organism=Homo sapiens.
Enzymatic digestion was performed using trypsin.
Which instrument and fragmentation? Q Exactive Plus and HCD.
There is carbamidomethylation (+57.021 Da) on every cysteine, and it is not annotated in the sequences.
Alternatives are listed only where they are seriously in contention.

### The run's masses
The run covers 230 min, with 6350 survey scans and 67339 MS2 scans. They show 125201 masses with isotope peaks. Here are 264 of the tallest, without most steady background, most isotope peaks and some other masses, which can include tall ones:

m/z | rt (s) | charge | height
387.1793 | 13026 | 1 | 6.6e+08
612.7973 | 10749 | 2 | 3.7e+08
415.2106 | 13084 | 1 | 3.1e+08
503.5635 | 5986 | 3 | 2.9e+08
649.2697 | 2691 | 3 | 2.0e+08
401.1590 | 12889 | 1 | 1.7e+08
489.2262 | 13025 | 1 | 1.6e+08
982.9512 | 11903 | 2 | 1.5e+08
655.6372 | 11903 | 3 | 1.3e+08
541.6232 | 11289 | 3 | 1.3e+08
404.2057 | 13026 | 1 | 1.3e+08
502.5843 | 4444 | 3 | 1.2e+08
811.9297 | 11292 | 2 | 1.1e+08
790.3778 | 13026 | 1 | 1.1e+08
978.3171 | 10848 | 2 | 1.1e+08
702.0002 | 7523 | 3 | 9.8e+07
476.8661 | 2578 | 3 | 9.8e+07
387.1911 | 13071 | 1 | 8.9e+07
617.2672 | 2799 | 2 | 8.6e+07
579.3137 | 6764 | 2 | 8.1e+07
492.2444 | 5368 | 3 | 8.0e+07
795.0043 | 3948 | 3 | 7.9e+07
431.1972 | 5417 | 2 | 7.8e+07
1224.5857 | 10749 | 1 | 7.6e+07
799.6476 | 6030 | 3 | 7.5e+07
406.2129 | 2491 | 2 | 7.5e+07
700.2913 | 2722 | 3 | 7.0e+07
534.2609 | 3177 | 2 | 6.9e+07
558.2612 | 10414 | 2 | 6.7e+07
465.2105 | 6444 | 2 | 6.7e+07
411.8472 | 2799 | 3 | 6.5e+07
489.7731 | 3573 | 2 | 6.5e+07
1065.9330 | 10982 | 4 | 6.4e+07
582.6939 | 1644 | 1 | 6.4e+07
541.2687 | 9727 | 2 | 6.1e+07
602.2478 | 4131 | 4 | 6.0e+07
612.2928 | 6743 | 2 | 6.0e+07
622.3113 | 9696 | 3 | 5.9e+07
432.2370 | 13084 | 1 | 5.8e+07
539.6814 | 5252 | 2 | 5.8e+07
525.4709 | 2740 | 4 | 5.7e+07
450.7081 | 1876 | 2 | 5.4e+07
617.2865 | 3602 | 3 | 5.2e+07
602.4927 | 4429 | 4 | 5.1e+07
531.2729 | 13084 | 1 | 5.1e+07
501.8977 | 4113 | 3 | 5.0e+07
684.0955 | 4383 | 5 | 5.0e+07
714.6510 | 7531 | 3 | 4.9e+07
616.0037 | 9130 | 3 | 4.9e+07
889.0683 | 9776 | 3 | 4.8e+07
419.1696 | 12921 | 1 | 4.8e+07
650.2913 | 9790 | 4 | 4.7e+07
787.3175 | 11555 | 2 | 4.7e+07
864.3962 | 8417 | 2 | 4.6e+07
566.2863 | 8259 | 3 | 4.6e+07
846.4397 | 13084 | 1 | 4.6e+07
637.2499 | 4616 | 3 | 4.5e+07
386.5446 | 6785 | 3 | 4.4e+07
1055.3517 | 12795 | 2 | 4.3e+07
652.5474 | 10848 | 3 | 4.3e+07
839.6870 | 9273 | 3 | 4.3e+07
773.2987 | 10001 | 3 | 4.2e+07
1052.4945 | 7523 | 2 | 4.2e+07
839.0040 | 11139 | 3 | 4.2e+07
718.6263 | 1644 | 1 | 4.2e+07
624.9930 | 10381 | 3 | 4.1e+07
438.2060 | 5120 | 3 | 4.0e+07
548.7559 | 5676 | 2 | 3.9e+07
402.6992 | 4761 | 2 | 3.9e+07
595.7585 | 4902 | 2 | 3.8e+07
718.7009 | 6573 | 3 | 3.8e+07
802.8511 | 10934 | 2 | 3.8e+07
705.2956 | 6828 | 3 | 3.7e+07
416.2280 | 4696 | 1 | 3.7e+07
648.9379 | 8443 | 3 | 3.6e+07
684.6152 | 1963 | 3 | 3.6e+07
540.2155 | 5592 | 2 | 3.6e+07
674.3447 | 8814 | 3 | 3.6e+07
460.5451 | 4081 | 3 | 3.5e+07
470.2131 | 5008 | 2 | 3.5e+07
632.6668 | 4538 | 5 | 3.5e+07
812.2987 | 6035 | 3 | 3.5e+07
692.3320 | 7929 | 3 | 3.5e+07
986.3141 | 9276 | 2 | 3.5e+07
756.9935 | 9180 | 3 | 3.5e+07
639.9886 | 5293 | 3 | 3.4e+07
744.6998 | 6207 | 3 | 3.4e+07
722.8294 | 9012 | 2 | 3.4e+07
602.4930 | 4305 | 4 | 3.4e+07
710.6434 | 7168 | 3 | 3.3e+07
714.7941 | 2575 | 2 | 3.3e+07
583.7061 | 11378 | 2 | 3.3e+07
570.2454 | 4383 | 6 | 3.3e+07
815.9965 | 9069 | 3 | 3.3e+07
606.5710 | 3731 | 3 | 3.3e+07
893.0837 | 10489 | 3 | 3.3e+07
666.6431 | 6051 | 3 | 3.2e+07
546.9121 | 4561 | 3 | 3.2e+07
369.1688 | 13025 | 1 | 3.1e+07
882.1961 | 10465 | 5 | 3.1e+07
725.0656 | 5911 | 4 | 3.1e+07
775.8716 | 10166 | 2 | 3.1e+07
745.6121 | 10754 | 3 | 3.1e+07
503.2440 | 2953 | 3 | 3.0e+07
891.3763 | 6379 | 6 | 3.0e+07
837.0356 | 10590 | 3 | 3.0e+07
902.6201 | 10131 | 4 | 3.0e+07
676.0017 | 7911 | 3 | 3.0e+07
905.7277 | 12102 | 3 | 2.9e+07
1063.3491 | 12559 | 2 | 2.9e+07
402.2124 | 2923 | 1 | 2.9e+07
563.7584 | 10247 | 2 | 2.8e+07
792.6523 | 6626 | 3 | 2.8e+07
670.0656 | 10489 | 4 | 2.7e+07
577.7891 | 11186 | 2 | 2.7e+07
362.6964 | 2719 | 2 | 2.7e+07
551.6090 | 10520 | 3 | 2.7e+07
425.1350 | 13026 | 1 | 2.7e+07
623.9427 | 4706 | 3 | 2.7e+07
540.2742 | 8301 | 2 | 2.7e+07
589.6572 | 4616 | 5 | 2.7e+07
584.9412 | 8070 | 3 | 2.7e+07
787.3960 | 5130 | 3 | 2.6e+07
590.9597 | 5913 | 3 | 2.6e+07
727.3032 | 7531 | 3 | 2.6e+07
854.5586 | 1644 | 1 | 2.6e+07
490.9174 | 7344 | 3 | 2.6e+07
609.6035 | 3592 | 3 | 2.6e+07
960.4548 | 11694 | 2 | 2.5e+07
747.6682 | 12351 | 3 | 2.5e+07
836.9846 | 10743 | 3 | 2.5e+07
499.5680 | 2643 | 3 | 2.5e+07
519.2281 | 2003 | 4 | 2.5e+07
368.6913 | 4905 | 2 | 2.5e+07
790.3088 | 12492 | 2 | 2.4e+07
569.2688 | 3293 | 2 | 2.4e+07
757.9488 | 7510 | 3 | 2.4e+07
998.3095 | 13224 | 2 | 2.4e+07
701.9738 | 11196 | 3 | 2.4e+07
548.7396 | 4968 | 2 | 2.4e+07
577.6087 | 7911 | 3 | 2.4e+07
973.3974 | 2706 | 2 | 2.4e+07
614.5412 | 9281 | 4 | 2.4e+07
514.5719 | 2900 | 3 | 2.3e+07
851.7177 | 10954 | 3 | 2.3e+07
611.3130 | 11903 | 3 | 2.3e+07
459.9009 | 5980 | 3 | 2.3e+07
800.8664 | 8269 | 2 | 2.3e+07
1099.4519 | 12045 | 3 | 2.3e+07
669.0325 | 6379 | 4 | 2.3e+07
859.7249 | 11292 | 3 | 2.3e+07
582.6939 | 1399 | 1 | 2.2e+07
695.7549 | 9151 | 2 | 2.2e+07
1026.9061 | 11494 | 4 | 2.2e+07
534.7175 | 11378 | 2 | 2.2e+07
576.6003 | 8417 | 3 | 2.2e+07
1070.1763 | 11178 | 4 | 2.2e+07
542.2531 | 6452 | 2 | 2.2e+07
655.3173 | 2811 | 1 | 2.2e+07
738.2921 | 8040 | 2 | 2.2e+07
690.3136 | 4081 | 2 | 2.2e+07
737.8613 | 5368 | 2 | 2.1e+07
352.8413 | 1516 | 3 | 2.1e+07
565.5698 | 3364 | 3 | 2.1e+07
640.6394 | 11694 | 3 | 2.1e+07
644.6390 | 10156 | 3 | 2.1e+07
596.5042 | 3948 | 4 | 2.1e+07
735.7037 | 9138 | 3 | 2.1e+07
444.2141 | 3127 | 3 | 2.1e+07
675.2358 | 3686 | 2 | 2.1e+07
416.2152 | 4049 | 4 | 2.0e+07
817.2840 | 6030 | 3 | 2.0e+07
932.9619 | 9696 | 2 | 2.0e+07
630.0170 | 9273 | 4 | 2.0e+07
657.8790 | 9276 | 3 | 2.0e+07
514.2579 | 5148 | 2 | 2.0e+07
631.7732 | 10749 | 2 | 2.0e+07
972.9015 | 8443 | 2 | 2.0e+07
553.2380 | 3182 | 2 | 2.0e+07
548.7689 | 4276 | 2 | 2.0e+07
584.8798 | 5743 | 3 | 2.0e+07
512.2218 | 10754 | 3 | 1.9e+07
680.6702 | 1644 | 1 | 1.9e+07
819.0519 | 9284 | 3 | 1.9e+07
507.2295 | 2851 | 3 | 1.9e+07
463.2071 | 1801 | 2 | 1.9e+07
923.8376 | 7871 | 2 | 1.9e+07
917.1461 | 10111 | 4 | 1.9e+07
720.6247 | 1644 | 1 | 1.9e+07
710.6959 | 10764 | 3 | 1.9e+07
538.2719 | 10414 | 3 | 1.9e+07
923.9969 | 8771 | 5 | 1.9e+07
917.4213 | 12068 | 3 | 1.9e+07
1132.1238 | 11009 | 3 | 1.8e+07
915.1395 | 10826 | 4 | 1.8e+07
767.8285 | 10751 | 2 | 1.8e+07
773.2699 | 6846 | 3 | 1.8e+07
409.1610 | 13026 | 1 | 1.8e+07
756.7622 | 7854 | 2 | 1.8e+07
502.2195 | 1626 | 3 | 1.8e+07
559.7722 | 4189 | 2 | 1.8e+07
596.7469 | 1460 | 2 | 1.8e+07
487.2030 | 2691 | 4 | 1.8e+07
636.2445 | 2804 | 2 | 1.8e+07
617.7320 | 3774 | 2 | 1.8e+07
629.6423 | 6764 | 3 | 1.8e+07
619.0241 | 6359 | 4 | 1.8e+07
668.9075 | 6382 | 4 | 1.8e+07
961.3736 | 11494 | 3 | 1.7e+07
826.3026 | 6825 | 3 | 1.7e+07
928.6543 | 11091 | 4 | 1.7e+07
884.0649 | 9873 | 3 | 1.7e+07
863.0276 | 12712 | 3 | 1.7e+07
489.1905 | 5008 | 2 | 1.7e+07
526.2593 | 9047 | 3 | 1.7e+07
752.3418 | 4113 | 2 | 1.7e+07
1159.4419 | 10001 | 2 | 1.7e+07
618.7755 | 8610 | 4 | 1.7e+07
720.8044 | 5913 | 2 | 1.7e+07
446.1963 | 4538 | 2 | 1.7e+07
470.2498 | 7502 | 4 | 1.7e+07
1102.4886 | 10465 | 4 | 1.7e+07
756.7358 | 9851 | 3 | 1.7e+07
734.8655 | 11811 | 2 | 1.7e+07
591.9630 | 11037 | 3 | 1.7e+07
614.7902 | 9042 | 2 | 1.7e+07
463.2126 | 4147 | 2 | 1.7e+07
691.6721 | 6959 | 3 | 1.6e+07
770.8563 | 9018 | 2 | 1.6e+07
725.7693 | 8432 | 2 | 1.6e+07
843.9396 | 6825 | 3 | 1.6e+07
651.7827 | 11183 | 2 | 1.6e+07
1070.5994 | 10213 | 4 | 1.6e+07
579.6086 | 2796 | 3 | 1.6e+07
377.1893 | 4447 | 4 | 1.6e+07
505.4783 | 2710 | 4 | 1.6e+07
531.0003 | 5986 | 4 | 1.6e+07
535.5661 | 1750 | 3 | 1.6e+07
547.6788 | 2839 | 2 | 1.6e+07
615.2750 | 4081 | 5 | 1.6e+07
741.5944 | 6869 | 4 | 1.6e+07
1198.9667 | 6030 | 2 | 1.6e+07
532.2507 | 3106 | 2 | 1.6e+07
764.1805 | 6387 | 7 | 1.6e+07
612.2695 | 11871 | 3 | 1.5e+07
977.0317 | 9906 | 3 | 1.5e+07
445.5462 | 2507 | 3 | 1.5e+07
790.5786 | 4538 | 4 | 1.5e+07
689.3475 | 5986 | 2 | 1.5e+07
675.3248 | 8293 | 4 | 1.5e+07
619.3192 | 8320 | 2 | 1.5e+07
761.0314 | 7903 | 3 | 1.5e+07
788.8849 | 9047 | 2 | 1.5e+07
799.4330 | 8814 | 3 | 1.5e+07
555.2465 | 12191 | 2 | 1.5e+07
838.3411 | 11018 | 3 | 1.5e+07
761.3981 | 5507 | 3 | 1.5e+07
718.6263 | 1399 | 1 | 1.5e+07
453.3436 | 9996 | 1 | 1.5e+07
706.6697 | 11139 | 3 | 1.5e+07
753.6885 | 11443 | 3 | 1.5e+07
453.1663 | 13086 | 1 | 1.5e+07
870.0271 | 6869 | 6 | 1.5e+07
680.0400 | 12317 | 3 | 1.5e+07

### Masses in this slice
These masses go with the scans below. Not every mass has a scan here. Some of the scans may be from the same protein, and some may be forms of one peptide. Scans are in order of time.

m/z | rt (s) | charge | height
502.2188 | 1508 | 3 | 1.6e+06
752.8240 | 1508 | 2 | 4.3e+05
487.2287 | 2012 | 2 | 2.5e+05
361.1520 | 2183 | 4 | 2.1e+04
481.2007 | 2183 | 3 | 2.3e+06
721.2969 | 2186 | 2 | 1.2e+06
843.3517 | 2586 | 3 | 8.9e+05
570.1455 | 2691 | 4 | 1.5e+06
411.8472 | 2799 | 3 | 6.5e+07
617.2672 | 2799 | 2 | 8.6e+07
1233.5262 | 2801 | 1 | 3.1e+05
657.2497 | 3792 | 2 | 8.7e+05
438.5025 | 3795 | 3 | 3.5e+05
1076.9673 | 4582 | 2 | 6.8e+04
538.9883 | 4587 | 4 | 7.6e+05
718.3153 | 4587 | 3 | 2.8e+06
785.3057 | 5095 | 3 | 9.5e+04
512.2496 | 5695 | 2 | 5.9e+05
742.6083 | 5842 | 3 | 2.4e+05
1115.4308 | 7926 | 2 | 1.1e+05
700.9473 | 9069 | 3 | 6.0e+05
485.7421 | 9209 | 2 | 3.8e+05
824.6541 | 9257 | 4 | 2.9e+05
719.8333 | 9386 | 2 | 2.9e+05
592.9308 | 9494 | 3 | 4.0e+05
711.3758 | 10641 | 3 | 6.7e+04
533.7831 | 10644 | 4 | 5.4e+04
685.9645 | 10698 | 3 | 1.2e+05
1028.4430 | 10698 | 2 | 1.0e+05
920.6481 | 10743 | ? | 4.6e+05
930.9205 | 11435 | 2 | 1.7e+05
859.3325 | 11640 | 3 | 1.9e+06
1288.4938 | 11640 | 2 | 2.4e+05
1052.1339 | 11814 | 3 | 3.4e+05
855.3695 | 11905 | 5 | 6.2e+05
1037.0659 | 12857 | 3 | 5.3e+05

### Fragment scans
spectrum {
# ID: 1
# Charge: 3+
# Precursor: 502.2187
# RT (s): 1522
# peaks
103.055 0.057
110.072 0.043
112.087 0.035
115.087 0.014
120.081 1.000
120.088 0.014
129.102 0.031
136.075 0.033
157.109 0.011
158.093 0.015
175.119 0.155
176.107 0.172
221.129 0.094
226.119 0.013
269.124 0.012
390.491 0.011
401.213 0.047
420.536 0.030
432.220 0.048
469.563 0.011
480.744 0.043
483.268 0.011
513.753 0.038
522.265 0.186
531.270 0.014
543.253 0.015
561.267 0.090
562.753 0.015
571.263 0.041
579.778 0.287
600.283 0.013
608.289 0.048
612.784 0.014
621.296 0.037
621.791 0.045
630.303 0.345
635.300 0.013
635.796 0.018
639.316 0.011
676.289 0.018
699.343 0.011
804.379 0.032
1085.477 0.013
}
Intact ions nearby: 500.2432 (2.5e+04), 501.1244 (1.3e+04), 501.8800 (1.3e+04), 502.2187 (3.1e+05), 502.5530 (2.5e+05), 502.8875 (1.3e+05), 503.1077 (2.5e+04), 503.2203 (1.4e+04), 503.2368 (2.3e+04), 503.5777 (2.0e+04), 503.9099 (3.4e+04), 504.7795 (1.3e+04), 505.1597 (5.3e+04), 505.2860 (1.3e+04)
Suggested sequence: FTDT[Phospho]RKDEQER (99%)
Matched peaks: 112.087 -> R-17 immonium; 120.081 -> F immonium; 157.109 -> y1-18; 158.093 -> y1-17; 175.119 -> y1; 221.129 -> a2; 432.220 -> y3; 469.563 -> prec-98^3+; 480.744 -> y7^2+; 522.265 -> y8-98^2+; 543.253 -> y4-18; 561.267 -> y4; 571.263 -> y8^2+; 579.778 -> y9-98^2+; 630.303 -> y10-98^2+; 676.289 -> y5; 804.379 -> y6

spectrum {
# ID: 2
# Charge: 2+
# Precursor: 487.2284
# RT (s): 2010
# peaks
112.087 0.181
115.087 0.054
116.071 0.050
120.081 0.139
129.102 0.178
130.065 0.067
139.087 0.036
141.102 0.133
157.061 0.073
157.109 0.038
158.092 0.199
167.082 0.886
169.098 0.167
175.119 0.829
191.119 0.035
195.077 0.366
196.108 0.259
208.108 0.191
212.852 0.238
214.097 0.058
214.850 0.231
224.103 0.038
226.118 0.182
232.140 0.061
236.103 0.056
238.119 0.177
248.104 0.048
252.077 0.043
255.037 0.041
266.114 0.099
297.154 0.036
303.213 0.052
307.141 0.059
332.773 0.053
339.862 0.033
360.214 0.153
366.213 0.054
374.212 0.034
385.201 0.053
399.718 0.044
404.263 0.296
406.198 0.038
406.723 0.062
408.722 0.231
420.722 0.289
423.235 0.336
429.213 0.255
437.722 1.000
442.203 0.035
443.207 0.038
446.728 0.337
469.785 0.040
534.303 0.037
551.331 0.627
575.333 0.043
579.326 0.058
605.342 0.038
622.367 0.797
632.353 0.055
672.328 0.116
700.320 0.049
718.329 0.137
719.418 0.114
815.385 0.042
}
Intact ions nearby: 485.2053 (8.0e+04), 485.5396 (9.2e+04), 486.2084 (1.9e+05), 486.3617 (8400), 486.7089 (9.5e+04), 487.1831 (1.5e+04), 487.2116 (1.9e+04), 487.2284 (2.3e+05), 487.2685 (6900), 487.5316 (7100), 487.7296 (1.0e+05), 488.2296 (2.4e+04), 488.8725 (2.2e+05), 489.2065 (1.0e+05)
Suggested sequence: SS[Phospho]PAFTKR (65%) or S[Phospho]SPAFTKR (35%)
These differ only in where the modification sits.
Matched peaks, taking the likeliest candidate: 112.087 -> R-17 immonium; 120.081 -> F immonium; 157.061 -> b2-98; 157.109 -> y1-18; 158.092 -> y1-17; 175.119 -> y1; 255.037 -> b2; 303.213 -> y2; 360.214 -> y6^2+; 404.263 -> y3; 534.303 -> y4-17; 551.331 -> y4; 605.342 -> y5-17; 622.367 -> y5; 719.418 -> y6

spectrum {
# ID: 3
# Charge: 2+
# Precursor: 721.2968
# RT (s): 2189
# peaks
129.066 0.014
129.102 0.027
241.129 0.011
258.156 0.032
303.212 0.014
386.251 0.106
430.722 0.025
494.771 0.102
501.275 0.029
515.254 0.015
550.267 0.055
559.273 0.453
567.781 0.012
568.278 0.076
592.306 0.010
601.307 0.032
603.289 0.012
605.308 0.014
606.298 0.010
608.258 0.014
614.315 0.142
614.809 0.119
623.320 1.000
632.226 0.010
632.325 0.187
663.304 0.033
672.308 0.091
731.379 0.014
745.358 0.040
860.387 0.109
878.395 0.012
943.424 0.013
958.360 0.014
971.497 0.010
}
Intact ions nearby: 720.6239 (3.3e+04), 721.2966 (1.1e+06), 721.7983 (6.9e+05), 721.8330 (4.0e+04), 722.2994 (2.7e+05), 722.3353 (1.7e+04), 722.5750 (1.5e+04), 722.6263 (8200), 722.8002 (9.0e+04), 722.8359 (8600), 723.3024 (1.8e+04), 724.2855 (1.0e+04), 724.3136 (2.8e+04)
Suggested sequence: AGETRFT[Phospho]DT[Phospho]RK (85%) or AGET[Phospho]RFTDT[Phospho]RK (15%)
These differ only in where the modification sits.
Matched peaks, taking the likeliest candidate: 129.066 -> b2; 129.102 -> y1-18; 303.212 -> y2; 386.251 -> y3-98; 501.275 -> y4-98; 515.254 -> b5; 672.308 -> prec-98^2+; 745.358 -> b7-98; 860.387 -> b8-98; 958.360 -> b8

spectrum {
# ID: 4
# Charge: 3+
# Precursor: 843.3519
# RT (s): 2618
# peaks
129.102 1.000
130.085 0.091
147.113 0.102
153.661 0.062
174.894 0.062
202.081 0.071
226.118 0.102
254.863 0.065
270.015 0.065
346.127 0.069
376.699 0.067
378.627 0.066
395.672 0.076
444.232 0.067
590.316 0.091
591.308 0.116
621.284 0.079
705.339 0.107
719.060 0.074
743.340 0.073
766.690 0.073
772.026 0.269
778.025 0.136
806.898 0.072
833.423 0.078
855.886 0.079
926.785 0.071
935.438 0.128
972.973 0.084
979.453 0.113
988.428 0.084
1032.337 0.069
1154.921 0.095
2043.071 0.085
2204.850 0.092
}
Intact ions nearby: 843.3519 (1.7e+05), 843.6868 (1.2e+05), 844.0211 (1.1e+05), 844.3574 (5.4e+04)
Suggested sequence: KLSSSS[Phospho]EPYEEDEFNDDQSIK as its M+1 isotope (15%) or KLS[Phospho]SSSEPYEEDEFNDDQSIK as its M+1 isotope (10%) or KLSSS[Phospho]SEPYEEDEFNDDQSIK as its M+1 isotope (10%) or KLSS[Phospho]SSEPYEEDEFNDDQSIK as its M+1 isotope (10%) or something unlisted (55%)
These differ only in where the modification sits.
Matched peaks, taking the likeliest candidate: 129.102 -> y1-18; 130.085 -> y1-17; 147.113 -> y1; 590.316 -> y5; 705.339 -> y6

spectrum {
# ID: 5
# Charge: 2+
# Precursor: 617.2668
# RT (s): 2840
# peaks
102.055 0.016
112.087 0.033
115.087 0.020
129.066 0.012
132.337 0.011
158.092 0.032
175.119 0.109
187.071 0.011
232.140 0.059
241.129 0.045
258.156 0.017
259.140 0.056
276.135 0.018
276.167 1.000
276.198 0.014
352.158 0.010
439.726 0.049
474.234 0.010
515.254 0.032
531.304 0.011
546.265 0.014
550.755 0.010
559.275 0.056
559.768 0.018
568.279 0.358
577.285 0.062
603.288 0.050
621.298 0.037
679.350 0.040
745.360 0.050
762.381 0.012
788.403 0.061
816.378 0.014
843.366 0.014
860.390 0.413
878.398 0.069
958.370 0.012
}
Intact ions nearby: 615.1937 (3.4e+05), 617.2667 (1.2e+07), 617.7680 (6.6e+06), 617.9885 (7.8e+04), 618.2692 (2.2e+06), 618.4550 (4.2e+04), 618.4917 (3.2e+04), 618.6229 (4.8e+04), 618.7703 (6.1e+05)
Relative to scan 3, the neutral mass is about 208.06 Da lighter. The peaks in common include scan 3's b2, b5 and b8.
Suggested sequence: AGETRFT[Phospho]DTR (98%)
Matched peaks: 102.055 -> E immonium; 112.087 -> R-17 immonium; 129.066 -> b2; 158.092 -> y1-17; 175.119 -> y1; 187.071 -> internal GE; 258.156 -> y2-18; 259.140 -> y2-17; 276.167 -> y2; 439.726 -> y7-98^2+; 474.234 -> y4-98; 515.254 -> b5; 568.279 -> prec-98^2+; 621.298 -> y5-98; 745.360 -> b7-98; 860.390 -> b8-98; 958.370 -> b8

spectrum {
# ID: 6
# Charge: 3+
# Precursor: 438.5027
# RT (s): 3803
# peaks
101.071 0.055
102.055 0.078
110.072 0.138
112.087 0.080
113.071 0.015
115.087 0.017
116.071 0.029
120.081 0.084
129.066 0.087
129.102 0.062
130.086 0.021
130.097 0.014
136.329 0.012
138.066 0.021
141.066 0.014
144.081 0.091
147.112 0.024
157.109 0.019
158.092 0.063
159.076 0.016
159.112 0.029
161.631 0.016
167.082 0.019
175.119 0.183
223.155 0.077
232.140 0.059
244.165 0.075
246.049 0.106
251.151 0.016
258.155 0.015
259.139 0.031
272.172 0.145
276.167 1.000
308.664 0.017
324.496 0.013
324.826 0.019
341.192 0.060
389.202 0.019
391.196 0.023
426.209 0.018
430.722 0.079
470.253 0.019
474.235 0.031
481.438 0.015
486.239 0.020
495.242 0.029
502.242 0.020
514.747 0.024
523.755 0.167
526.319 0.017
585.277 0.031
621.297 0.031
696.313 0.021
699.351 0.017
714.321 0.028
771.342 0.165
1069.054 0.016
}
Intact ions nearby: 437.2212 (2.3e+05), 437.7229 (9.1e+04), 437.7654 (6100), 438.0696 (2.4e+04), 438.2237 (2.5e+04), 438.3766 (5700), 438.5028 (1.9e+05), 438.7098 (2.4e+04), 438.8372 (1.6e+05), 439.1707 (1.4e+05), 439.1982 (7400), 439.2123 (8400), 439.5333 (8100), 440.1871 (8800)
Against scan 5, the neutral mass is about 79.97 Da heavier. Recurring here: that scan's b2, y1 and y2.
Suggested sequence: AGET[Phospho]RFT[Phospho]DTR (99%)
Matched peaks: 101.071 -> a2; 102.055 -> E immonium; 112.087 -> R-17 immonium; 120.081 -> F immonium; 129.066 -> b2; 157.109 -> y1-18; 158.092 -> y1-17; 175.119 -> y1; 258.155 -> y2-18; 259.139 -> y2-17; 276.167 -> y2; 389.202 -> y6-98^2+; 391.196 -> y3; 474.235 -> y4-98; 621.297 -> y5-98

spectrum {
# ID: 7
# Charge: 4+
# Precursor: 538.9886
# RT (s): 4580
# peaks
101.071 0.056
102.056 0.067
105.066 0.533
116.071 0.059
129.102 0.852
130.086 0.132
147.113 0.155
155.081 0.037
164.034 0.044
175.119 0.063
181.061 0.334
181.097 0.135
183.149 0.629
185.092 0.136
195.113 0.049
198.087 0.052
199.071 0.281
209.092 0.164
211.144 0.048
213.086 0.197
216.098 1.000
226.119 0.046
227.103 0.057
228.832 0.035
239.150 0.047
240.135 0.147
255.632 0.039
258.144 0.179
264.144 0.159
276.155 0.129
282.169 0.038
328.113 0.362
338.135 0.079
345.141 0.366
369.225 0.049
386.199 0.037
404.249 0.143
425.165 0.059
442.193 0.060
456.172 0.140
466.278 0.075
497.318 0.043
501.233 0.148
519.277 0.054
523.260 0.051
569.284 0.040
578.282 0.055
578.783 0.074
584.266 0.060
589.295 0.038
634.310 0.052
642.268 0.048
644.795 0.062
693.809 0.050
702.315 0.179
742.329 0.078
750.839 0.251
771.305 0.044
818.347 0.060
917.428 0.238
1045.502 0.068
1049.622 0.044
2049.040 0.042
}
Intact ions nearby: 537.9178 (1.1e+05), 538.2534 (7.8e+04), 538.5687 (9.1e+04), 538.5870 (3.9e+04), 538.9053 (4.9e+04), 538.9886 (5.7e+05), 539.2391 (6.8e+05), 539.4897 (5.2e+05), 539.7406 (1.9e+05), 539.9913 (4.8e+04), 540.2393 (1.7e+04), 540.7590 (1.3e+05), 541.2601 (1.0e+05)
Suggested sequence: SQEPIPDDQKVS[Phospho]DDDKEK (99%)
Matched peaks: 101.071 -> Q immonium; 102.056 -> E immonium; 129.102 -> y1-18; 130.086 -> y1-17; 147.113 -> y1; 183.149 -> internal PI-28; 185.092 -> internal PD-28; 198.087 -> b2-18; 199.071 -> b2-17; 209.092 -> internal EP-18; 211.144 -> internal PI; 213.086 -> internal PD; 216.098 -> b2; 227.103 -> internal EP; 258.144 -> y2-18; 276.155 -> y2; 328.113 -> b3-17; 345.141 -> b3; 404.249 -> y3; 425.165 -> b4-17; 442.193 -> b4; 456.172 -> internal PDDQ; 519.277 -> y4; 523.260 -> y9-98^2+; 584.266 -> internal PDDQK; 634.310 -> y5; 702.315 -> y12-98^2+; 750.839 -> y13-98^2+; 818.347 -> y7-98; 917.428 -> y8-98

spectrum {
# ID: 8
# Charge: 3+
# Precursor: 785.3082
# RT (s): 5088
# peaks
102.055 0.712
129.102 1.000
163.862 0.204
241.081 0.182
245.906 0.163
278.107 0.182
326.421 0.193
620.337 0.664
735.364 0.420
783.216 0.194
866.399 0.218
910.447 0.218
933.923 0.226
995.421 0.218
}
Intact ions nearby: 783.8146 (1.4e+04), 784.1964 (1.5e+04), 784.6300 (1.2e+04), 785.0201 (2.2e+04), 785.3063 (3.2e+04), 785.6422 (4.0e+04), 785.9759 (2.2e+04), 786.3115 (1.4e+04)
Suggested sequence: KM[Oxidation]LGEDS[Phospho]DEEEEMDTSERK (60%) or something unlisted (40%)
Matched peaks: 102.055 -> E immonium; 129.102 -> y1-18; 620.337 -> y5; 735.364 -> y6; 866.399 -> y7

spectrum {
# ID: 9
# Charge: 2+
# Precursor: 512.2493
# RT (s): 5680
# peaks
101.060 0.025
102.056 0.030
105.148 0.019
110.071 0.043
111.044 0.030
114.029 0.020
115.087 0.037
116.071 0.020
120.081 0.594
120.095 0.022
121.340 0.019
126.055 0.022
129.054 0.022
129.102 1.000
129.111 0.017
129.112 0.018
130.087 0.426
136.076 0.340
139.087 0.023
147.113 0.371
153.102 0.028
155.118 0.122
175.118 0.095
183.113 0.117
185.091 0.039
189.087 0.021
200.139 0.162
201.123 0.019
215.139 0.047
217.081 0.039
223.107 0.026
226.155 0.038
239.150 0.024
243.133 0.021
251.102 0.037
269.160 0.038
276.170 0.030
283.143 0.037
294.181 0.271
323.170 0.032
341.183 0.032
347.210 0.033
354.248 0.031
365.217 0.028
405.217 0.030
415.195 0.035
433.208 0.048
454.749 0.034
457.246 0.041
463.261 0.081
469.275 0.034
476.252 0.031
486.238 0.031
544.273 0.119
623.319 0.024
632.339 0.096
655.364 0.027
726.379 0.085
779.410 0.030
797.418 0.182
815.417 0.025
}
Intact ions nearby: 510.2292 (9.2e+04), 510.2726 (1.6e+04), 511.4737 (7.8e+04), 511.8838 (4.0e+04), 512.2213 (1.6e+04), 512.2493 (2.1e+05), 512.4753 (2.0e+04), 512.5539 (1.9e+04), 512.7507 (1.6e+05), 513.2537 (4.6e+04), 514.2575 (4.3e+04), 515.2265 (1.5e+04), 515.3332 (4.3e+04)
Suggested sequence: KAS[Phospho]ISYFK (95%)
Matched peaks: 120.081 -> F immonium; 129.102 -> y1-18; 130.087 -> y1-17; 136.076 -> Y immonium; 147.113 -> y1; 183.113 -> b2-17; 200.139 -> b2; 201.123 -> internal IS; 223.107 -> internal SY-28; 251.102 -> internal SY; 269.160 -> b3-98; 276.170 -> y2-18; 294.181 -> y2; 457.246 -> y3; 463.261 -> prec-98^2+; 469.275 -> b5-98; 544.273 -> y4; 632.339 -> b6-98; 726.379 -> y6-98; 779.410 -> b7-98; 797.418 -> y7-98

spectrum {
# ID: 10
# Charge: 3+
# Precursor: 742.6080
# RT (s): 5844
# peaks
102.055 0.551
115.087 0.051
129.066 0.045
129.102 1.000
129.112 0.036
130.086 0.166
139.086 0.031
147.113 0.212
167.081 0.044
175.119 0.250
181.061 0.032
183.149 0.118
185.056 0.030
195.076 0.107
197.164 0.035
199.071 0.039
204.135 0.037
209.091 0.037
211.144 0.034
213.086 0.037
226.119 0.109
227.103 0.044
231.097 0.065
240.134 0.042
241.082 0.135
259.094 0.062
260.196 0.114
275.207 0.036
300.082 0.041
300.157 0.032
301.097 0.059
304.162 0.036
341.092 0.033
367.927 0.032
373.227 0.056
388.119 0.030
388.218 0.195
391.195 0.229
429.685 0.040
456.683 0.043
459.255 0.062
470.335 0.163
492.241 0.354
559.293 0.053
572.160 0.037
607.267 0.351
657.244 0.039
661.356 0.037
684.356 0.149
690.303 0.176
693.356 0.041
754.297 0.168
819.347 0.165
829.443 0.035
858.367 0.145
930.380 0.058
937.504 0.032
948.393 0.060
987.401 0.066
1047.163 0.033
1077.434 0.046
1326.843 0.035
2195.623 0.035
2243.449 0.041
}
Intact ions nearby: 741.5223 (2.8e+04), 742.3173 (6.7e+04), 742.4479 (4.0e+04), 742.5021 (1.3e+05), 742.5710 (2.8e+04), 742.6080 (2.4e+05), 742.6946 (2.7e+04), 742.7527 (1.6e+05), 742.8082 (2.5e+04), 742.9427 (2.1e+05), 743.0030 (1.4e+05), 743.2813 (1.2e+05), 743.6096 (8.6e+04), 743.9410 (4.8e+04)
Suggested sequence: KMLGEDS[Phospho]DEEEEM[Oxidation]DTSER (99%)
Matched peaks: 102.055 -> E immonium; 129.112 -> R immonium; 175.119 -> y1; 300.157 -> internal LGE; 304.162 -> y2; 373.227 -> b3; 391.195 -> y3; 429.685 -> b8-98^2+; 492.241 -> y4; 559.293 -> b5; 607.267 -> y5; 690.303 -> y6-64; 754.297 -> y6; 819.347 -> y7-64; 858.367 -> b8-98; 948.393 -> y8-64; 987.401 -> b9-98; 1077.434 -> y9-64

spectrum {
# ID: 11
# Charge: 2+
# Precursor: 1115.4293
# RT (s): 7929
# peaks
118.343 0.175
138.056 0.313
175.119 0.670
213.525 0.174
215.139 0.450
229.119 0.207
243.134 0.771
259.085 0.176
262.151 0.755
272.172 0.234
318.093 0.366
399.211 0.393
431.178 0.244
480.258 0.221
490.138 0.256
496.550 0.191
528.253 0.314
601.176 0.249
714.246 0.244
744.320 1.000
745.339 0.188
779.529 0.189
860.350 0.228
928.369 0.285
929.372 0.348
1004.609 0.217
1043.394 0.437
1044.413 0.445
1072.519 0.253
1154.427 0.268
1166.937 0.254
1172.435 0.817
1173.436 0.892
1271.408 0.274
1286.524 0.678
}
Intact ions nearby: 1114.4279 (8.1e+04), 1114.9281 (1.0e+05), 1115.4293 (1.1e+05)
Suggested sequence: LEGDSDDLLEDS[Phospho]DSEEHSR as its M+2 isotope (85%) or something unlisted (15%)
Matched peaks: 175.119 -> y1; 215.139 -> a2; 229.119 -> internal DL; 243.134 -> b2; 262.151 -> y2; 318.093 -> internal DSD; 399.211 -> y3; 431.178 -> internal SDDL; 528.253 -> y4; 744.320 -> y6; 928.369 -> y8-98; 929.372 -> y8-98 isotope; 1043.394 -> y9-98; 1172.435 -> y10-98; 1173.436 -> y10-98 isotope

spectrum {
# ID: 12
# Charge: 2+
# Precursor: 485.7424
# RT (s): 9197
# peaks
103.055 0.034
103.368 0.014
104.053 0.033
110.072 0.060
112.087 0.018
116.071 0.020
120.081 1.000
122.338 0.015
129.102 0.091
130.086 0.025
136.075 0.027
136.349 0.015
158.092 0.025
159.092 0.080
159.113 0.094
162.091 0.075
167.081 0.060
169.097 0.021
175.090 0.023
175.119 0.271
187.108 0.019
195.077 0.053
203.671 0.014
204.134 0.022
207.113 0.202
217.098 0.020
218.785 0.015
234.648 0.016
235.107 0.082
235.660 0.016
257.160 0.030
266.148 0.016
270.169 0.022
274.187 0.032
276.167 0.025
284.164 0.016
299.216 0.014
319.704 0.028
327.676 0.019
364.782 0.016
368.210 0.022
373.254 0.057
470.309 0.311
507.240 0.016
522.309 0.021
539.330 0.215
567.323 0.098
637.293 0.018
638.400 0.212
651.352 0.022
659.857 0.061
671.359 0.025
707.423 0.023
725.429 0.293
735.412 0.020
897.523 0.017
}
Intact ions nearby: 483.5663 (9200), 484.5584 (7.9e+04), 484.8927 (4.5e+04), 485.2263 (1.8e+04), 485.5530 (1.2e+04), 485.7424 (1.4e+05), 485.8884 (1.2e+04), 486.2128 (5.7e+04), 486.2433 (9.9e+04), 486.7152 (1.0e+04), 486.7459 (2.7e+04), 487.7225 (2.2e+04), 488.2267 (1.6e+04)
Suggested sequence: FSVS[Phospho]PVVR (99%)
Matched peaks: 112.087 -> R-17 immonium; 120.081 -> F immonium; 158.092 -> y1-17; 159.113 -> internal SV-28; 169.097 -> internal SV-18; 175.119 -> y1; 187.108 -> internal SV; 207.113 -> a2; 217.098 -> b2-18; 235.107 -> b2; 235.660 -> y4^2+; 257.160 -> y2-17; 270.169 -> y5-98^2+; 274.187 -> y2; 319.704 -> y6-98^2+; 373.254 -> y3; 470.309 -> y4; 539.330 -> y5-98; 638.400 -> y6-98; 725.429 -> y7-98

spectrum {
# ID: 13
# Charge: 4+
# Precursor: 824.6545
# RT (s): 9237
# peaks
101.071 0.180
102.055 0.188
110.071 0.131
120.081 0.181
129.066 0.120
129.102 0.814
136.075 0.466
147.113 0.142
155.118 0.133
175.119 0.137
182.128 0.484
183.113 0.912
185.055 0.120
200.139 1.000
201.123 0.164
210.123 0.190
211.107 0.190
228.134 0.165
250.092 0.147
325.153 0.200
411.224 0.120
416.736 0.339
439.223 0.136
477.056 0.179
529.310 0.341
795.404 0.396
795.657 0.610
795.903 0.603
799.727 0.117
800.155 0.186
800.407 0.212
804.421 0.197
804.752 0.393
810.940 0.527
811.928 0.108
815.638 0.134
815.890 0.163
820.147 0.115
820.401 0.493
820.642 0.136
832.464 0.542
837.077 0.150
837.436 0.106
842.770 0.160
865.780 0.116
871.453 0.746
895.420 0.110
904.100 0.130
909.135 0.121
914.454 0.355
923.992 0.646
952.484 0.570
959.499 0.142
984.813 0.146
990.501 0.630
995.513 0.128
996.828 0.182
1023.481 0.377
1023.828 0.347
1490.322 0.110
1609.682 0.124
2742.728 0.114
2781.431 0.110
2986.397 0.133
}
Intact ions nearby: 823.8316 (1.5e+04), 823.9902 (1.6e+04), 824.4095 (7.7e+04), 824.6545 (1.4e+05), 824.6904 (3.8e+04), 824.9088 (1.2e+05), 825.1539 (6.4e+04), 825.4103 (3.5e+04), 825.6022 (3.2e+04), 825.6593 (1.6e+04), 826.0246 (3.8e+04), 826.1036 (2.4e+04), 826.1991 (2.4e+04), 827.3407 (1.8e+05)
Suggested sequence: QVDLESNPQNRS[Phospho]PESRPSVVYPSTKFPR as its M+1 isotope (65%) or QVDLES[Phospho]NPQNRSPESRPSVVYPSTKFPR as its M+1 isotope (20%)
These differ only in where the modification sits.
Matched peaks, taking the likeliest candidate: 101.071 -> a1; 102.055 -> E immonium; 120.081 -> F immonium; 136.075 -> Y immonium; 175.119 -> y1; 183.113 -> y4^3+; 200.139 -> a2; 210.123 -> y3^2+; 211.107 -> b2-17; 228.134 -> b2; 325.153 -> b3-18; 416.736 -> y7^2+; 439.223 -> b4-17; 810.940 -> y14^2+; 820.147 -> prec-17^4+; 820.401 -> prec-17^4+ isotope; 832.464 -> y7; 837.077 -> y21^3+; 904.100 -> y23^3+; 923.992 -> y16^2+; 984.813 -> y25^3+; 995.513 -> y8

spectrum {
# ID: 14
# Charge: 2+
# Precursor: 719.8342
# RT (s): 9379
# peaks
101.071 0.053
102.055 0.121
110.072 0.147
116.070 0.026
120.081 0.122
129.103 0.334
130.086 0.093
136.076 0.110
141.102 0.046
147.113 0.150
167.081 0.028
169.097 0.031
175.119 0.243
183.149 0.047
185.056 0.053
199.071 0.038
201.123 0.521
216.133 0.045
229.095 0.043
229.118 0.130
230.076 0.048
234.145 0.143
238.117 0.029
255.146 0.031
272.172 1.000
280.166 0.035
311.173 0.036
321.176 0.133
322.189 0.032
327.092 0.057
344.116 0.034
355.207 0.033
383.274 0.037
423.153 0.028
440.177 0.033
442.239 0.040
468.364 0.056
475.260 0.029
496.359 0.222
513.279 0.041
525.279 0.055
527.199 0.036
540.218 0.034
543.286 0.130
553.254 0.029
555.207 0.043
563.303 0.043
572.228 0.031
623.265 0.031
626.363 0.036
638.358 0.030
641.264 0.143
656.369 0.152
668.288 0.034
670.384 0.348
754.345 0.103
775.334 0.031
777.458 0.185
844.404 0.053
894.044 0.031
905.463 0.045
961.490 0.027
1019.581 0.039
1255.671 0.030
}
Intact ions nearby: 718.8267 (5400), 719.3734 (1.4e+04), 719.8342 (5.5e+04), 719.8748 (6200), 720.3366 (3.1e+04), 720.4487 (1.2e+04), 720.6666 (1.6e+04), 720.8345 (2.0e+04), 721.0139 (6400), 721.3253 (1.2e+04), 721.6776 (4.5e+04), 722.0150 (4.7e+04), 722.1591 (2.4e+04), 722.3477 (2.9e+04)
Suggested sequence: DIDNNLITST[Phospho]PR (95%)
Matched peaks: 175.119 -> y1; 201.123 -> a2; 229.095 -> internal NN; 229.118 -> b2; 230.076 -> internal DN; 255.146 -> y2-17; 272.172 -> y2; 355.207 -> y3-98; 440.177 -> b4-18; 442.239 -> y4-98; 540.218 -> y4; 543.286 -> y5-98; 555.207 -> b5-17; 572.228 -> b5; 641.264 -> y5; 656.369 -> y6-98; 668.288 -> b6-17; 754.345 -> y6

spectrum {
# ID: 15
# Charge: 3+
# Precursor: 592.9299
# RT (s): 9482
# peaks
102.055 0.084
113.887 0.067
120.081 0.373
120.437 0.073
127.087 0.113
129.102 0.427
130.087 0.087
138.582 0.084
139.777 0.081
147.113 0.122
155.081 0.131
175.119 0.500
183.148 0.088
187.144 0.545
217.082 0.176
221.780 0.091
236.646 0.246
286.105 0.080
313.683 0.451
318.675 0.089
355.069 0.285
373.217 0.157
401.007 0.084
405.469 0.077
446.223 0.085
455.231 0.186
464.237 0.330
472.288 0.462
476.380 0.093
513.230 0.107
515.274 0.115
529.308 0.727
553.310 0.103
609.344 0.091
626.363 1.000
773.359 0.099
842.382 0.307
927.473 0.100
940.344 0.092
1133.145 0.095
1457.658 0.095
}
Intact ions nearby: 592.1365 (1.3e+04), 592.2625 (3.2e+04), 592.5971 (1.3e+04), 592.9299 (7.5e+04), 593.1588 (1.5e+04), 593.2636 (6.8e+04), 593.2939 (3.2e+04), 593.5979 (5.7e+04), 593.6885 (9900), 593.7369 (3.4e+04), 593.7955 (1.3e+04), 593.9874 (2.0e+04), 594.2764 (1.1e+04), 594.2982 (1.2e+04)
Suggested sequence: LMRSS[Phospho]TDS[Phospho]LPGPISR (30%) or LMRS[Phospho]STDS[Phospho]LPGPISR (30%) or LMRSST[Phospho]DS[Phospho]LPGPISR (20%) or something unlisted (20%)
These differ only in where the modification sits.
Matched peaks, taking the likeliest candidate: 127.087 -> internal PG-28; 155.081 -> internal PG; 175.119 -> y1; 217.082 -> internal TD; 236.646 -> y4^2+; 313.683 -> y6^2+; 472.288 -> y4; 529.308 -> y5; 626.363 -> y6; 773.359 -> b7-98

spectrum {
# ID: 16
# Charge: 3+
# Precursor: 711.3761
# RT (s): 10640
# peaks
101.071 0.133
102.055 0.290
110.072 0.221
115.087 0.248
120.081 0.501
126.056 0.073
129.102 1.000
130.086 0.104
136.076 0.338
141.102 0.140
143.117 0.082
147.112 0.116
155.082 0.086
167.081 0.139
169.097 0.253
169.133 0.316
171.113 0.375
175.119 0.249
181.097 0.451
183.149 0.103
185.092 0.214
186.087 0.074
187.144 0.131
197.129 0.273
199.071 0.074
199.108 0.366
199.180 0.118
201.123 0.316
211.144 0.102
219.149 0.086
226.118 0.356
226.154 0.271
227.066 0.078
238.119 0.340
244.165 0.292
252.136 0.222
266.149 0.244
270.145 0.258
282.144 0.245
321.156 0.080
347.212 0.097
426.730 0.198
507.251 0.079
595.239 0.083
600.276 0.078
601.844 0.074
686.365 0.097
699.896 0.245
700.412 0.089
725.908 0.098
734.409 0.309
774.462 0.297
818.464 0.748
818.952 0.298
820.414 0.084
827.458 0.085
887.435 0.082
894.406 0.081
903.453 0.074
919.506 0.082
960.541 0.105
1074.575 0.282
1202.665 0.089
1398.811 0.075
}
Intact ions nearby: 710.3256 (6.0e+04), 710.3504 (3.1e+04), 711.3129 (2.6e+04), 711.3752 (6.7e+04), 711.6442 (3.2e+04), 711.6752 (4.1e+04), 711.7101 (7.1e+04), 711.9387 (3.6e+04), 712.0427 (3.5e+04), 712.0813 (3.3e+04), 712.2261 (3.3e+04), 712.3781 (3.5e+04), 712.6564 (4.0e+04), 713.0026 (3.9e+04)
Suggested sequence: VPTTPAS[Phospho]PVKNWGGFRIPK (95%)
Matched peaks: 120.081 -> F immonium; 129.102 -> y1-18; 130.086 -> y1-17; 147.112 -> y1; 169.133 -> a2; 197.129 -> b2; 226.154 -> y2-18; 244.165 -> y2; 252.136 -> internal TPA-18; 270.145 -> internal TPA; 601.844 -> y10^2+; 699.896 -> y12^2+; 700.412 -> y6-17; 734.409 -> y13-98^2+; 774.462 -> y7; 818.464 -> y15-98^2+; 919.506 -> y17-98^2+; 960.541 -> y8; 1074.575 -> y9; 1202.665 -> y10; 1398.811 -> y12

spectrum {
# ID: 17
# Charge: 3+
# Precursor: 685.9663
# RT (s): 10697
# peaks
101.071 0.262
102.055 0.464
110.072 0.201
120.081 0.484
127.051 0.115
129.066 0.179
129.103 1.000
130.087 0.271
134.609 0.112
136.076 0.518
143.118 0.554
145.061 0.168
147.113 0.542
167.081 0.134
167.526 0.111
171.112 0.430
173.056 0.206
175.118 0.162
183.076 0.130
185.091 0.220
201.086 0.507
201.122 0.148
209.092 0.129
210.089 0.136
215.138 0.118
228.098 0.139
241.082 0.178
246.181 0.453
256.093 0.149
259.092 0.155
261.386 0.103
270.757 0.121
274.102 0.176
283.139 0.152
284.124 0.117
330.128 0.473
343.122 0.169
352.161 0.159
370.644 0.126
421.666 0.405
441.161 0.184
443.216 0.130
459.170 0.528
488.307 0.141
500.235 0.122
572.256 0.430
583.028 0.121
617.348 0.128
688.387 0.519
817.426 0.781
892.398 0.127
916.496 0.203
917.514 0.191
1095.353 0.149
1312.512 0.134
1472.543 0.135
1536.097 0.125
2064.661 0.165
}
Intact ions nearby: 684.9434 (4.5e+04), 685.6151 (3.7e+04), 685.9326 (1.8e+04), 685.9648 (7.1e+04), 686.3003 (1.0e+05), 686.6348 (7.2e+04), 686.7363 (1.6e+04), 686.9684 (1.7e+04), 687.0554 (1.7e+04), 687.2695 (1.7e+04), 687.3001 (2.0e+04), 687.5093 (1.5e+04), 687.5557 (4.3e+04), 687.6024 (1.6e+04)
Suggested sequence: N[Deamidated]GTSGS[Phospho]DSPGQAVEAEEIVK (90%)
Matched peaks: 101.071 -> Q immonium; 102.055 -> E immonium; 129.103 -> y1-18; 130.087 -> y1-17; 145.061 -> a2; 147.113 -> y1; 173.056 -> b2; 246.181 -> y2; 256.093 -> b3-18; 274.102 -> b3; 283.139 -> internal PGQ; 330.128 -> internal EAE; 343.122 -> b4-18; 459.170 -> internal EAEE; 488.307 -> y4; 617.348 -> y5; 688.387 -> y6; 817.426 -> y7; 916.496 -> y8

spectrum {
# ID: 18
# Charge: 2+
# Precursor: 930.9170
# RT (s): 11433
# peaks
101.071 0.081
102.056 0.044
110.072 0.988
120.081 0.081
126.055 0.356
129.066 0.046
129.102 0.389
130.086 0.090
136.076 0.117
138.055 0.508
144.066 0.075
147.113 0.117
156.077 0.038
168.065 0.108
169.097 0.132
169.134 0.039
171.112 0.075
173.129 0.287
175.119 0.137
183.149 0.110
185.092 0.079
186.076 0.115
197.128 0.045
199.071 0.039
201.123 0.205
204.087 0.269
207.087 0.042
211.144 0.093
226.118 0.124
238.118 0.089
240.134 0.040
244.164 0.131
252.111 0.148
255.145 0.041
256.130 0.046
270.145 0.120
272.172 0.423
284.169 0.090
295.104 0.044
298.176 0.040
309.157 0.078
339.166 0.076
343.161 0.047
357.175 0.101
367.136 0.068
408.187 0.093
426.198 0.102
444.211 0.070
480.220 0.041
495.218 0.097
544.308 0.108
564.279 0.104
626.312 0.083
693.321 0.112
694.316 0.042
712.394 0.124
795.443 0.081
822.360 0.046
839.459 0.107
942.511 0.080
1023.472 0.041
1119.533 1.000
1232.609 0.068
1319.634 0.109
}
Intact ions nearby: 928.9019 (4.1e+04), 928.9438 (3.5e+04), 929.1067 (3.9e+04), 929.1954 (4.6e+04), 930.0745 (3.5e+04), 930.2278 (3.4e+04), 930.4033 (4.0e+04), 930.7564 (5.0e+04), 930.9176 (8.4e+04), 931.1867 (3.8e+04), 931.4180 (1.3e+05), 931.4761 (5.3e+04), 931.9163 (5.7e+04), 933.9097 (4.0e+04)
Suggested sequence: TVS[Phospho]SSSLPSLEEYEPR (45%) or TVSS[Phospho]SSLPSLEEYEPR (35%) or TVSSS[Phospho]SLPSLEEYEPR (15%)
These differ only in where the modification sits.
Matched peaks, taking the likeliest candidate: 102.056 -> E immonium; 136.076 -> Y immonium; 173.129 -> a2; 175.119 -> y1; 201.123 -> b2; 255.145 -> y2-17; 270.145 -> b3-98; 272.172 -> y2; 298.176 -> internal SLP; 357.175 -> b4-98; 444.211 -> b5-98; 564.279 -> y4; 693.321 -> y5; 822.360 -> y6; 1119.533 -> y9; 1232.609 -> y10; 1319.634 -> y11

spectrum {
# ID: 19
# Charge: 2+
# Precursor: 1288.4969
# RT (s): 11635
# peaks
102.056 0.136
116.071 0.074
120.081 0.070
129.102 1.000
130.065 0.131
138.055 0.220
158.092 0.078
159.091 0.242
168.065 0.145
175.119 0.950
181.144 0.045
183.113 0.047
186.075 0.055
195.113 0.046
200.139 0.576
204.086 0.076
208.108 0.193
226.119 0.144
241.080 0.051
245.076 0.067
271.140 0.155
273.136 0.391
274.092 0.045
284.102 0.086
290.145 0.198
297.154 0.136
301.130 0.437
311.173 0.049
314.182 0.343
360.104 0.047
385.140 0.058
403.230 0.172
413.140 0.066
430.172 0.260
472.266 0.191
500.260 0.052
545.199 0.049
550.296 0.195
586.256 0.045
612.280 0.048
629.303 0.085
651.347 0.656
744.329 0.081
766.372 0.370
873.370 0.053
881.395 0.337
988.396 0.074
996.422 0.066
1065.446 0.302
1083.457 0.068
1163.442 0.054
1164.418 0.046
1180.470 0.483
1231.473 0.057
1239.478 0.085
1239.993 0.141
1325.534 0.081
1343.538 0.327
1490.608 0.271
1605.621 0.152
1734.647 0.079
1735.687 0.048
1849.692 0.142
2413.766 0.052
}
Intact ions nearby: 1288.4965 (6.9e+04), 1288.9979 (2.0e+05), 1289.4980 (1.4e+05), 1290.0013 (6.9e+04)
Suggested sequence: AKNWEDEDFYDS[Phospho]DDDTFLDR (99%)
Matched peaks: 102.056 -> E immonium; 120.081 -> F immonium; 158.092 -> y1-17; 159.091 -> W immonium; 175.119 -> y1; 183.113 -> b2-17; 200.139 -> b2; 245.076 -> internal ED; 273.136 -> internal NW-28; 290.145 -> y2; 297.154 -> b3-17; 301.130 -> internal NW; 314.182 -> b3; 360.104 -> internal DED; 403.230 -> y3; 430.172 -> internal NWE; 472.266 -> a4; 500.260 -> b4; 545.199 -> internal NWED; 550.296 -> y4; 612.280 -> b5-17; 629.303 -> b5; 651.347 -> y5; 744.329 -> b6; 766.372 -> y6; 873.370 -> b7; 881.395 -> y7; 988.396 -> b8; 996.422 -> y8; 1065.446 -> y9-98; 1180.470 -> y10-98; 1343.538 -> y11-98; 1490.608 -> y12-98; 1605.621 -> y13-98; 1849.692 -> y15-98

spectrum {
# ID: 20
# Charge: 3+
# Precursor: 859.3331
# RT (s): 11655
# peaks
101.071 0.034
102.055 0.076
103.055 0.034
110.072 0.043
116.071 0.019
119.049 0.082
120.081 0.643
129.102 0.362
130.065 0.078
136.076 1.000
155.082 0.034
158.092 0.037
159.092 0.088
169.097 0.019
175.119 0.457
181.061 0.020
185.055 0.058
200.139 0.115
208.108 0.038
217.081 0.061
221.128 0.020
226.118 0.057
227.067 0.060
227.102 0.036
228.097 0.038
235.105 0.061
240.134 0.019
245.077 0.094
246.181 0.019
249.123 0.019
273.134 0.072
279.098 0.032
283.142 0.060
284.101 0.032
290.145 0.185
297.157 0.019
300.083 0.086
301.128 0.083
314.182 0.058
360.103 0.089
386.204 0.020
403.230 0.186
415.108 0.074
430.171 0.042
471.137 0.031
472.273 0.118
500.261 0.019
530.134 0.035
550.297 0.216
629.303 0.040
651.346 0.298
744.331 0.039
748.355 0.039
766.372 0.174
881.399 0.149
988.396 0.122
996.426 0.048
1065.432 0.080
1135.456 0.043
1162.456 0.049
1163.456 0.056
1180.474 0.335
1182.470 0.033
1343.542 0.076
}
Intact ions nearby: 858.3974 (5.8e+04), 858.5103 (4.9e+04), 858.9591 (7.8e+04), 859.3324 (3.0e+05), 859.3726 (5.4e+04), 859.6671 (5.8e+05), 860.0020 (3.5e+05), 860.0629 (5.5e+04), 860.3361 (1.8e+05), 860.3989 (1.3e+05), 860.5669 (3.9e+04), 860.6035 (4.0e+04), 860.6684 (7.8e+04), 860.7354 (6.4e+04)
The same neutral mass as scan 19, at another charge and at about the same time. The peaks in common include scan 19's y1, y2, y3, y4, y5, y6, y7 and y8.
Suggested sequence: AKNWEDEDFYDS[Phospho]DDDTFLDR (99%)
Matched peaks: 102.055 -> E immonium; 120.081 -> F immonium; 136.076 -> Y immonium; 158.092 -> y1-17; 159.092 -> W immonium; 175.119 -> y1; 200.139 -> b2; 217.081 -> internal DT; 221.128 -> internal TF-28; 227.067 -> internal ED-18; 245.077 -> internal ED; 249.123 -> internal TF; 273.134 -> internal NW-28; 279.098 -> internal YD; 290.145 -> y2; 297.157 -> b3-17; 301.128 -> internal NW; 314.182 -> b3; 360.103 -> internal DED; 386.204 -> y3-17; 403.230 -> y3; 430.171 -> internal NWE; 500.261 -> b4; 550.297 -> y4; 629.303 -> b5; 651.346 -> y5; 744.331 -> b6; 748.355 -> y6-18; 766.372 -> y6; 881.399 -> y7; 988.396 -> b8; 996.426 -> y8; 1180.474 -> y10-98; 1343.542 -> y11-98

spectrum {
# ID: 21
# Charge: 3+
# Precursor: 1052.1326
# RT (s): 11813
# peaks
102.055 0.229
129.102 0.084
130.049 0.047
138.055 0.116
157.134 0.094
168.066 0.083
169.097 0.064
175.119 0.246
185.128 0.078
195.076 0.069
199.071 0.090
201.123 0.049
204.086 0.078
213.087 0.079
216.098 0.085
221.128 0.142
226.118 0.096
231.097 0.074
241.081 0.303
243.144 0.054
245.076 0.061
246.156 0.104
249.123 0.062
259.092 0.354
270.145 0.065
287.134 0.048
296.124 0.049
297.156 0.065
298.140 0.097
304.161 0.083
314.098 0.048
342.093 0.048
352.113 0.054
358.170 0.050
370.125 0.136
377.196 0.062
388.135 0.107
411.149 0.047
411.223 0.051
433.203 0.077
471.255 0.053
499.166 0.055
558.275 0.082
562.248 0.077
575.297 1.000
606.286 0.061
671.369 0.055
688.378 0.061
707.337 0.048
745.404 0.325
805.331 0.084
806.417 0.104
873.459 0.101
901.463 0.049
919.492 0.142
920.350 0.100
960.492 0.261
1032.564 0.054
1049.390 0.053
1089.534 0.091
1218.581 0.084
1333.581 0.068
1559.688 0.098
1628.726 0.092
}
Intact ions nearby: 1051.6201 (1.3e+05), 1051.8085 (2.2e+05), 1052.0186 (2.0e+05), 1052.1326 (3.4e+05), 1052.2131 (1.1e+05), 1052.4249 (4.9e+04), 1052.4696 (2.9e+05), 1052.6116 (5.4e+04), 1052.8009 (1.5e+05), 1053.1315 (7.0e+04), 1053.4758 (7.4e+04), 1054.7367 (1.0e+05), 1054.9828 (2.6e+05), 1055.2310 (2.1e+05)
Suggested sequence: TFNKDTVIIVS[Phospho]EPS[Phospho]EDEESQGLPTMAR as its M+1 isotope (99%)
Matched peaks: 102.055 -> E immonium; 175.119 -> y1; 201.123 -> internal TV; 216.098 -> internal SQ; 221.128 -> a2; 231.097 -> internal EE-28; 241.081 -> internal EE-18; 243.144 -> internal NK; 245.076 -> internal ED; 246.156 -> y2; 249.123 -> b2; 259.092 -> internal EE; 358.170 -> internal NKD; 377.196 -> y3; 558.275 -> y5-17; 575.297 -> y5; 606.286 -> b5; 688.378 -> y6; 707.337 -> b6; 745.404 -> y7; 873.459 -> y8; 919.492 -> b8; 960.492 -> y9; 1032.564 -> b9; 1089.534 -> y10; 1218.581 -> y11; 1628.726 -> y15-98

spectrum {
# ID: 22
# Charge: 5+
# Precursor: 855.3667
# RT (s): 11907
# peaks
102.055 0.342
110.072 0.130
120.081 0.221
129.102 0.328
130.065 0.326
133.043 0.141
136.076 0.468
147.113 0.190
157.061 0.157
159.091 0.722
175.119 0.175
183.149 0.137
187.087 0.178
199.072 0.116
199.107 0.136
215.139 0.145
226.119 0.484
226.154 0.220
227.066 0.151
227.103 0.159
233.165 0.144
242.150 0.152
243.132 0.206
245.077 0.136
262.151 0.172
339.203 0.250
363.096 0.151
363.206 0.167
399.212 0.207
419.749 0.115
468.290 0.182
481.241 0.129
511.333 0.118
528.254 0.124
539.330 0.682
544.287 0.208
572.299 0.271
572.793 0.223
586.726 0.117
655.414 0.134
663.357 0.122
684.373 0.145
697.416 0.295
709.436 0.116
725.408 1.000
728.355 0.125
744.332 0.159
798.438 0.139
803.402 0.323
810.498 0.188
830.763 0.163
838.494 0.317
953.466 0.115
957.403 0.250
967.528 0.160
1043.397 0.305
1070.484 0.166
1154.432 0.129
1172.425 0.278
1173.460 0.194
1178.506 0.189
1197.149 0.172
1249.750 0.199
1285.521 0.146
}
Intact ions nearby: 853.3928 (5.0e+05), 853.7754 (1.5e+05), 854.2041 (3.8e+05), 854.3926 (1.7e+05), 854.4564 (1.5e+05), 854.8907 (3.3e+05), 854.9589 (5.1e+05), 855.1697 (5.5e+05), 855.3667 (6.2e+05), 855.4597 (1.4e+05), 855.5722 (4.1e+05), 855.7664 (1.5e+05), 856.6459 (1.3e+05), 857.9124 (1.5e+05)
Suggested sequence: RPTLAWLEDSSSCSDIPKLEGDSDDLLEDS[Phospho]DSEEHSR as its M+2 isotope (85%) or something unlisted (15%)
Matched peaks: 102.055 -> E immonium; 110.072 -> H immonium; 133.043 -> C(cam) immonium; 159.091 -> W immonium; 175.119 -> y1; 262.151 -> y2; 363.096 -> internal CSD; 363.206 -> b6^2+; 399.212 -> y3; 419.749 -> b7^2+; 468.290 -> b4; 511.333 -> a5; 528.254 -> y4; 539.330 -> b5; 586.726 -> y10-98^2+; 697.416 -> a6; 725.408 -> b6; 744.332 -> y6; 810.498 -> a7; 838.494 -> b7; 967.528 -> b8; 1043.397 -> y9-98; 1172.425 -> y10-98; 1285.521 -> y11-98

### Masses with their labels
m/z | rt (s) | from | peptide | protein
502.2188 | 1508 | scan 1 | FTDT[Phospho]RKDEQER | EEF2
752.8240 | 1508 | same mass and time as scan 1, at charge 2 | FTDT[Phospho]RKDEQER | EEF2
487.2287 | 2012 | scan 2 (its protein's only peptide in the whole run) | SS[Phospho]PAFTKR (site uncertain) | YOD1 (rests on one peptide)
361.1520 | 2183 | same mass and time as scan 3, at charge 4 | AGETRFT[Phospho]DT[Phospho]RK (site uncertain) | EEF2
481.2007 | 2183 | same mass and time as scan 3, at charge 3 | AGETRFT[Phospho]DT[Phospho]RK (site uncertain) | EEF2
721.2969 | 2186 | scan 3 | AGETRFT[Phospho]DT[Phospho]RK (site uncertain) | EEF2
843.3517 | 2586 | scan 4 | KLSSSS[Phospho]EPYEEDEFNDDQSIK as its M+1 isotope (only a guess) | SMARCAD1, if the peptide is right
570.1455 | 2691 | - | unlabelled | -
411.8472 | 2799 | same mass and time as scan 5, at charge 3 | AGETRFT[Phospho]DTR | EEF2
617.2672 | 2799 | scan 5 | AGETRFT[Phospho]DTR | EEF2
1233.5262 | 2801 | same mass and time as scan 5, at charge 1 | AGETRFT[Phospho]DTR | EEF2
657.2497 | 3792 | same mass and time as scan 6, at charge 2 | AGET[Phospho]RFT[Phospho]DTR | EEF2
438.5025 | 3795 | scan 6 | AGET[Phospho]RFT[Phospho]DTR | EEF2
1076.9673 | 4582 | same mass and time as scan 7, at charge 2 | SQEPIPDDQKVS[Phospho]DDDKEK | MTDH
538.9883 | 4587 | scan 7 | SQEPIPDDQKVS[Phospho]DDDKEK | MTDH
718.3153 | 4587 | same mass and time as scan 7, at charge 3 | SQEPIPDDQKVS[Phospho]DDDKEK | MTDH
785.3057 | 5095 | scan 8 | KM[Oxidation]LGEDS[Phospho]DEEEEMDTSERK (uncertain) | SLC4A1AP, if the peptide is right
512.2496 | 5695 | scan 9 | KAS[Phospho]ISYFK | SMARCAD1
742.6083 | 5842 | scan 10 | KMLGEDS[Phospho]DEEEEM[Oxidation]DTSER | SLC4A1AP
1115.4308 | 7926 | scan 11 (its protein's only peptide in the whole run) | LEGDSDDLLEDS[Phospho]DSEEHSR as its M+2 isotope | BIRC6 (rests on one peptide)
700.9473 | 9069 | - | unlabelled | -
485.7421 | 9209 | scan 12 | FSVS[Phospho]PVVR | EEF2
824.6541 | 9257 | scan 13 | QVDLESNPQNRS[Phospho]PESRPSVVYPSTKFPR as its M+1 isotope (site uncertain) | HELZ
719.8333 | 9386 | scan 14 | DIDNNLITST[Phospho]PR | CTDSPL2
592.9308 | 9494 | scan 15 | LMRSS[Phospho]TDS[Phospho]LPGPISR (site uncertain) | NCOA5
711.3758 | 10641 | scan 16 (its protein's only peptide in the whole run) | VPTTPAS[Phospho]PVKNWGGFRIPK | JADE1 (rests on one peptide)
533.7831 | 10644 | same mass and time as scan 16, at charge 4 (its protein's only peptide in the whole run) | VPTTPAS[Phospho]PVKNWGGFRIPK | JADE1 (rests on one peptide)
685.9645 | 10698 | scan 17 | N[Deamidated]GTSGS[Phospho]DSPGQAVEAEEIVK | CTDSPL2
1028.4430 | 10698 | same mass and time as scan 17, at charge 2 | N[Deamidated]GTSGS[Phospho]DSPGQAVEAEEIVK | CTDSPL2
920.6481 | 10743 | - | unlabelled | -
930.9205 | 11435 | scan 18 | TVS[Phospho]SSSLPSLEEYEPR (site uncertain) | HELZ
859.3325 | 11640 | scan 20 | AKNWEDEDFYDS[Phospho]DDDTFLDR | SLC4A1AP
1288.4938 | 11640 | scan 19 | AKNWEDEDFYDS[Phospho]DDDTFLDR | SLC4A1AP
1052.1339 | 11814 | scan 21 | TFNKDTVIIVS[Phospho]EPS[Phospho]EDEESQGLPTMAR as its M+1 isotope | SMARCAD1
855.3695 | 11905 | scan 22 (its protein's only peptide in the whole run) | RPTLAWLEDSSSCSDIPKLEGDSDDLLEDS[Phospho]DSEEHSR as its M+2 isotope | BIRC6 (rests on one peptide)
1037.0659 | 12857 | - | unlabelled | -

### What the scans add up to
- Scans 1, 3, 5, 6 and 12: 4 peptides of Elongation factor 2 (EEF2, P13639). These scans cover residues 51-66 and 499-506 of its 858 residues.
- Scans 9 and 21: 2 peptides of SWI/SNF-related matrix-associated actin-dependent regulator of chromatin subfamily A containing DEAD/H box 1 (SMARCAD1, Q9H4L7). These scans cover residues 77-84 and 114-140 of its 1026 residues. Scan 4 may belong here too.
- Scans 10, 19 and 20: 2 peptides of Kanadaptin (SLC4A1AP, Q9BWU0). These scans cover residues 252-269 and 401-420 of its 742 residues. Scan 8 may belong here too.
- Scans 11 and 22: 2 peptides of Dual E2 ubiquitin-conjugating enzyme/E3 ubiquitin-protein ligase BIRC6 (BIRC6, Q9NR09). These scans cover residues 451-487 of its 4857 residues.
- Scans 13 and 18: 2 peptides of Probable helicase with zinc finger domain (HELZ, P42694). These scans cover residues 1306-1333 and 1736-1751 of its 1942 residues.
- Scans 14 and 17: 2 peptides of CTD small phosphatase-like protein 2 (CTDSPL2, Q05D32). These scans cover residues 77-88 and 158-177 of its 466 residues.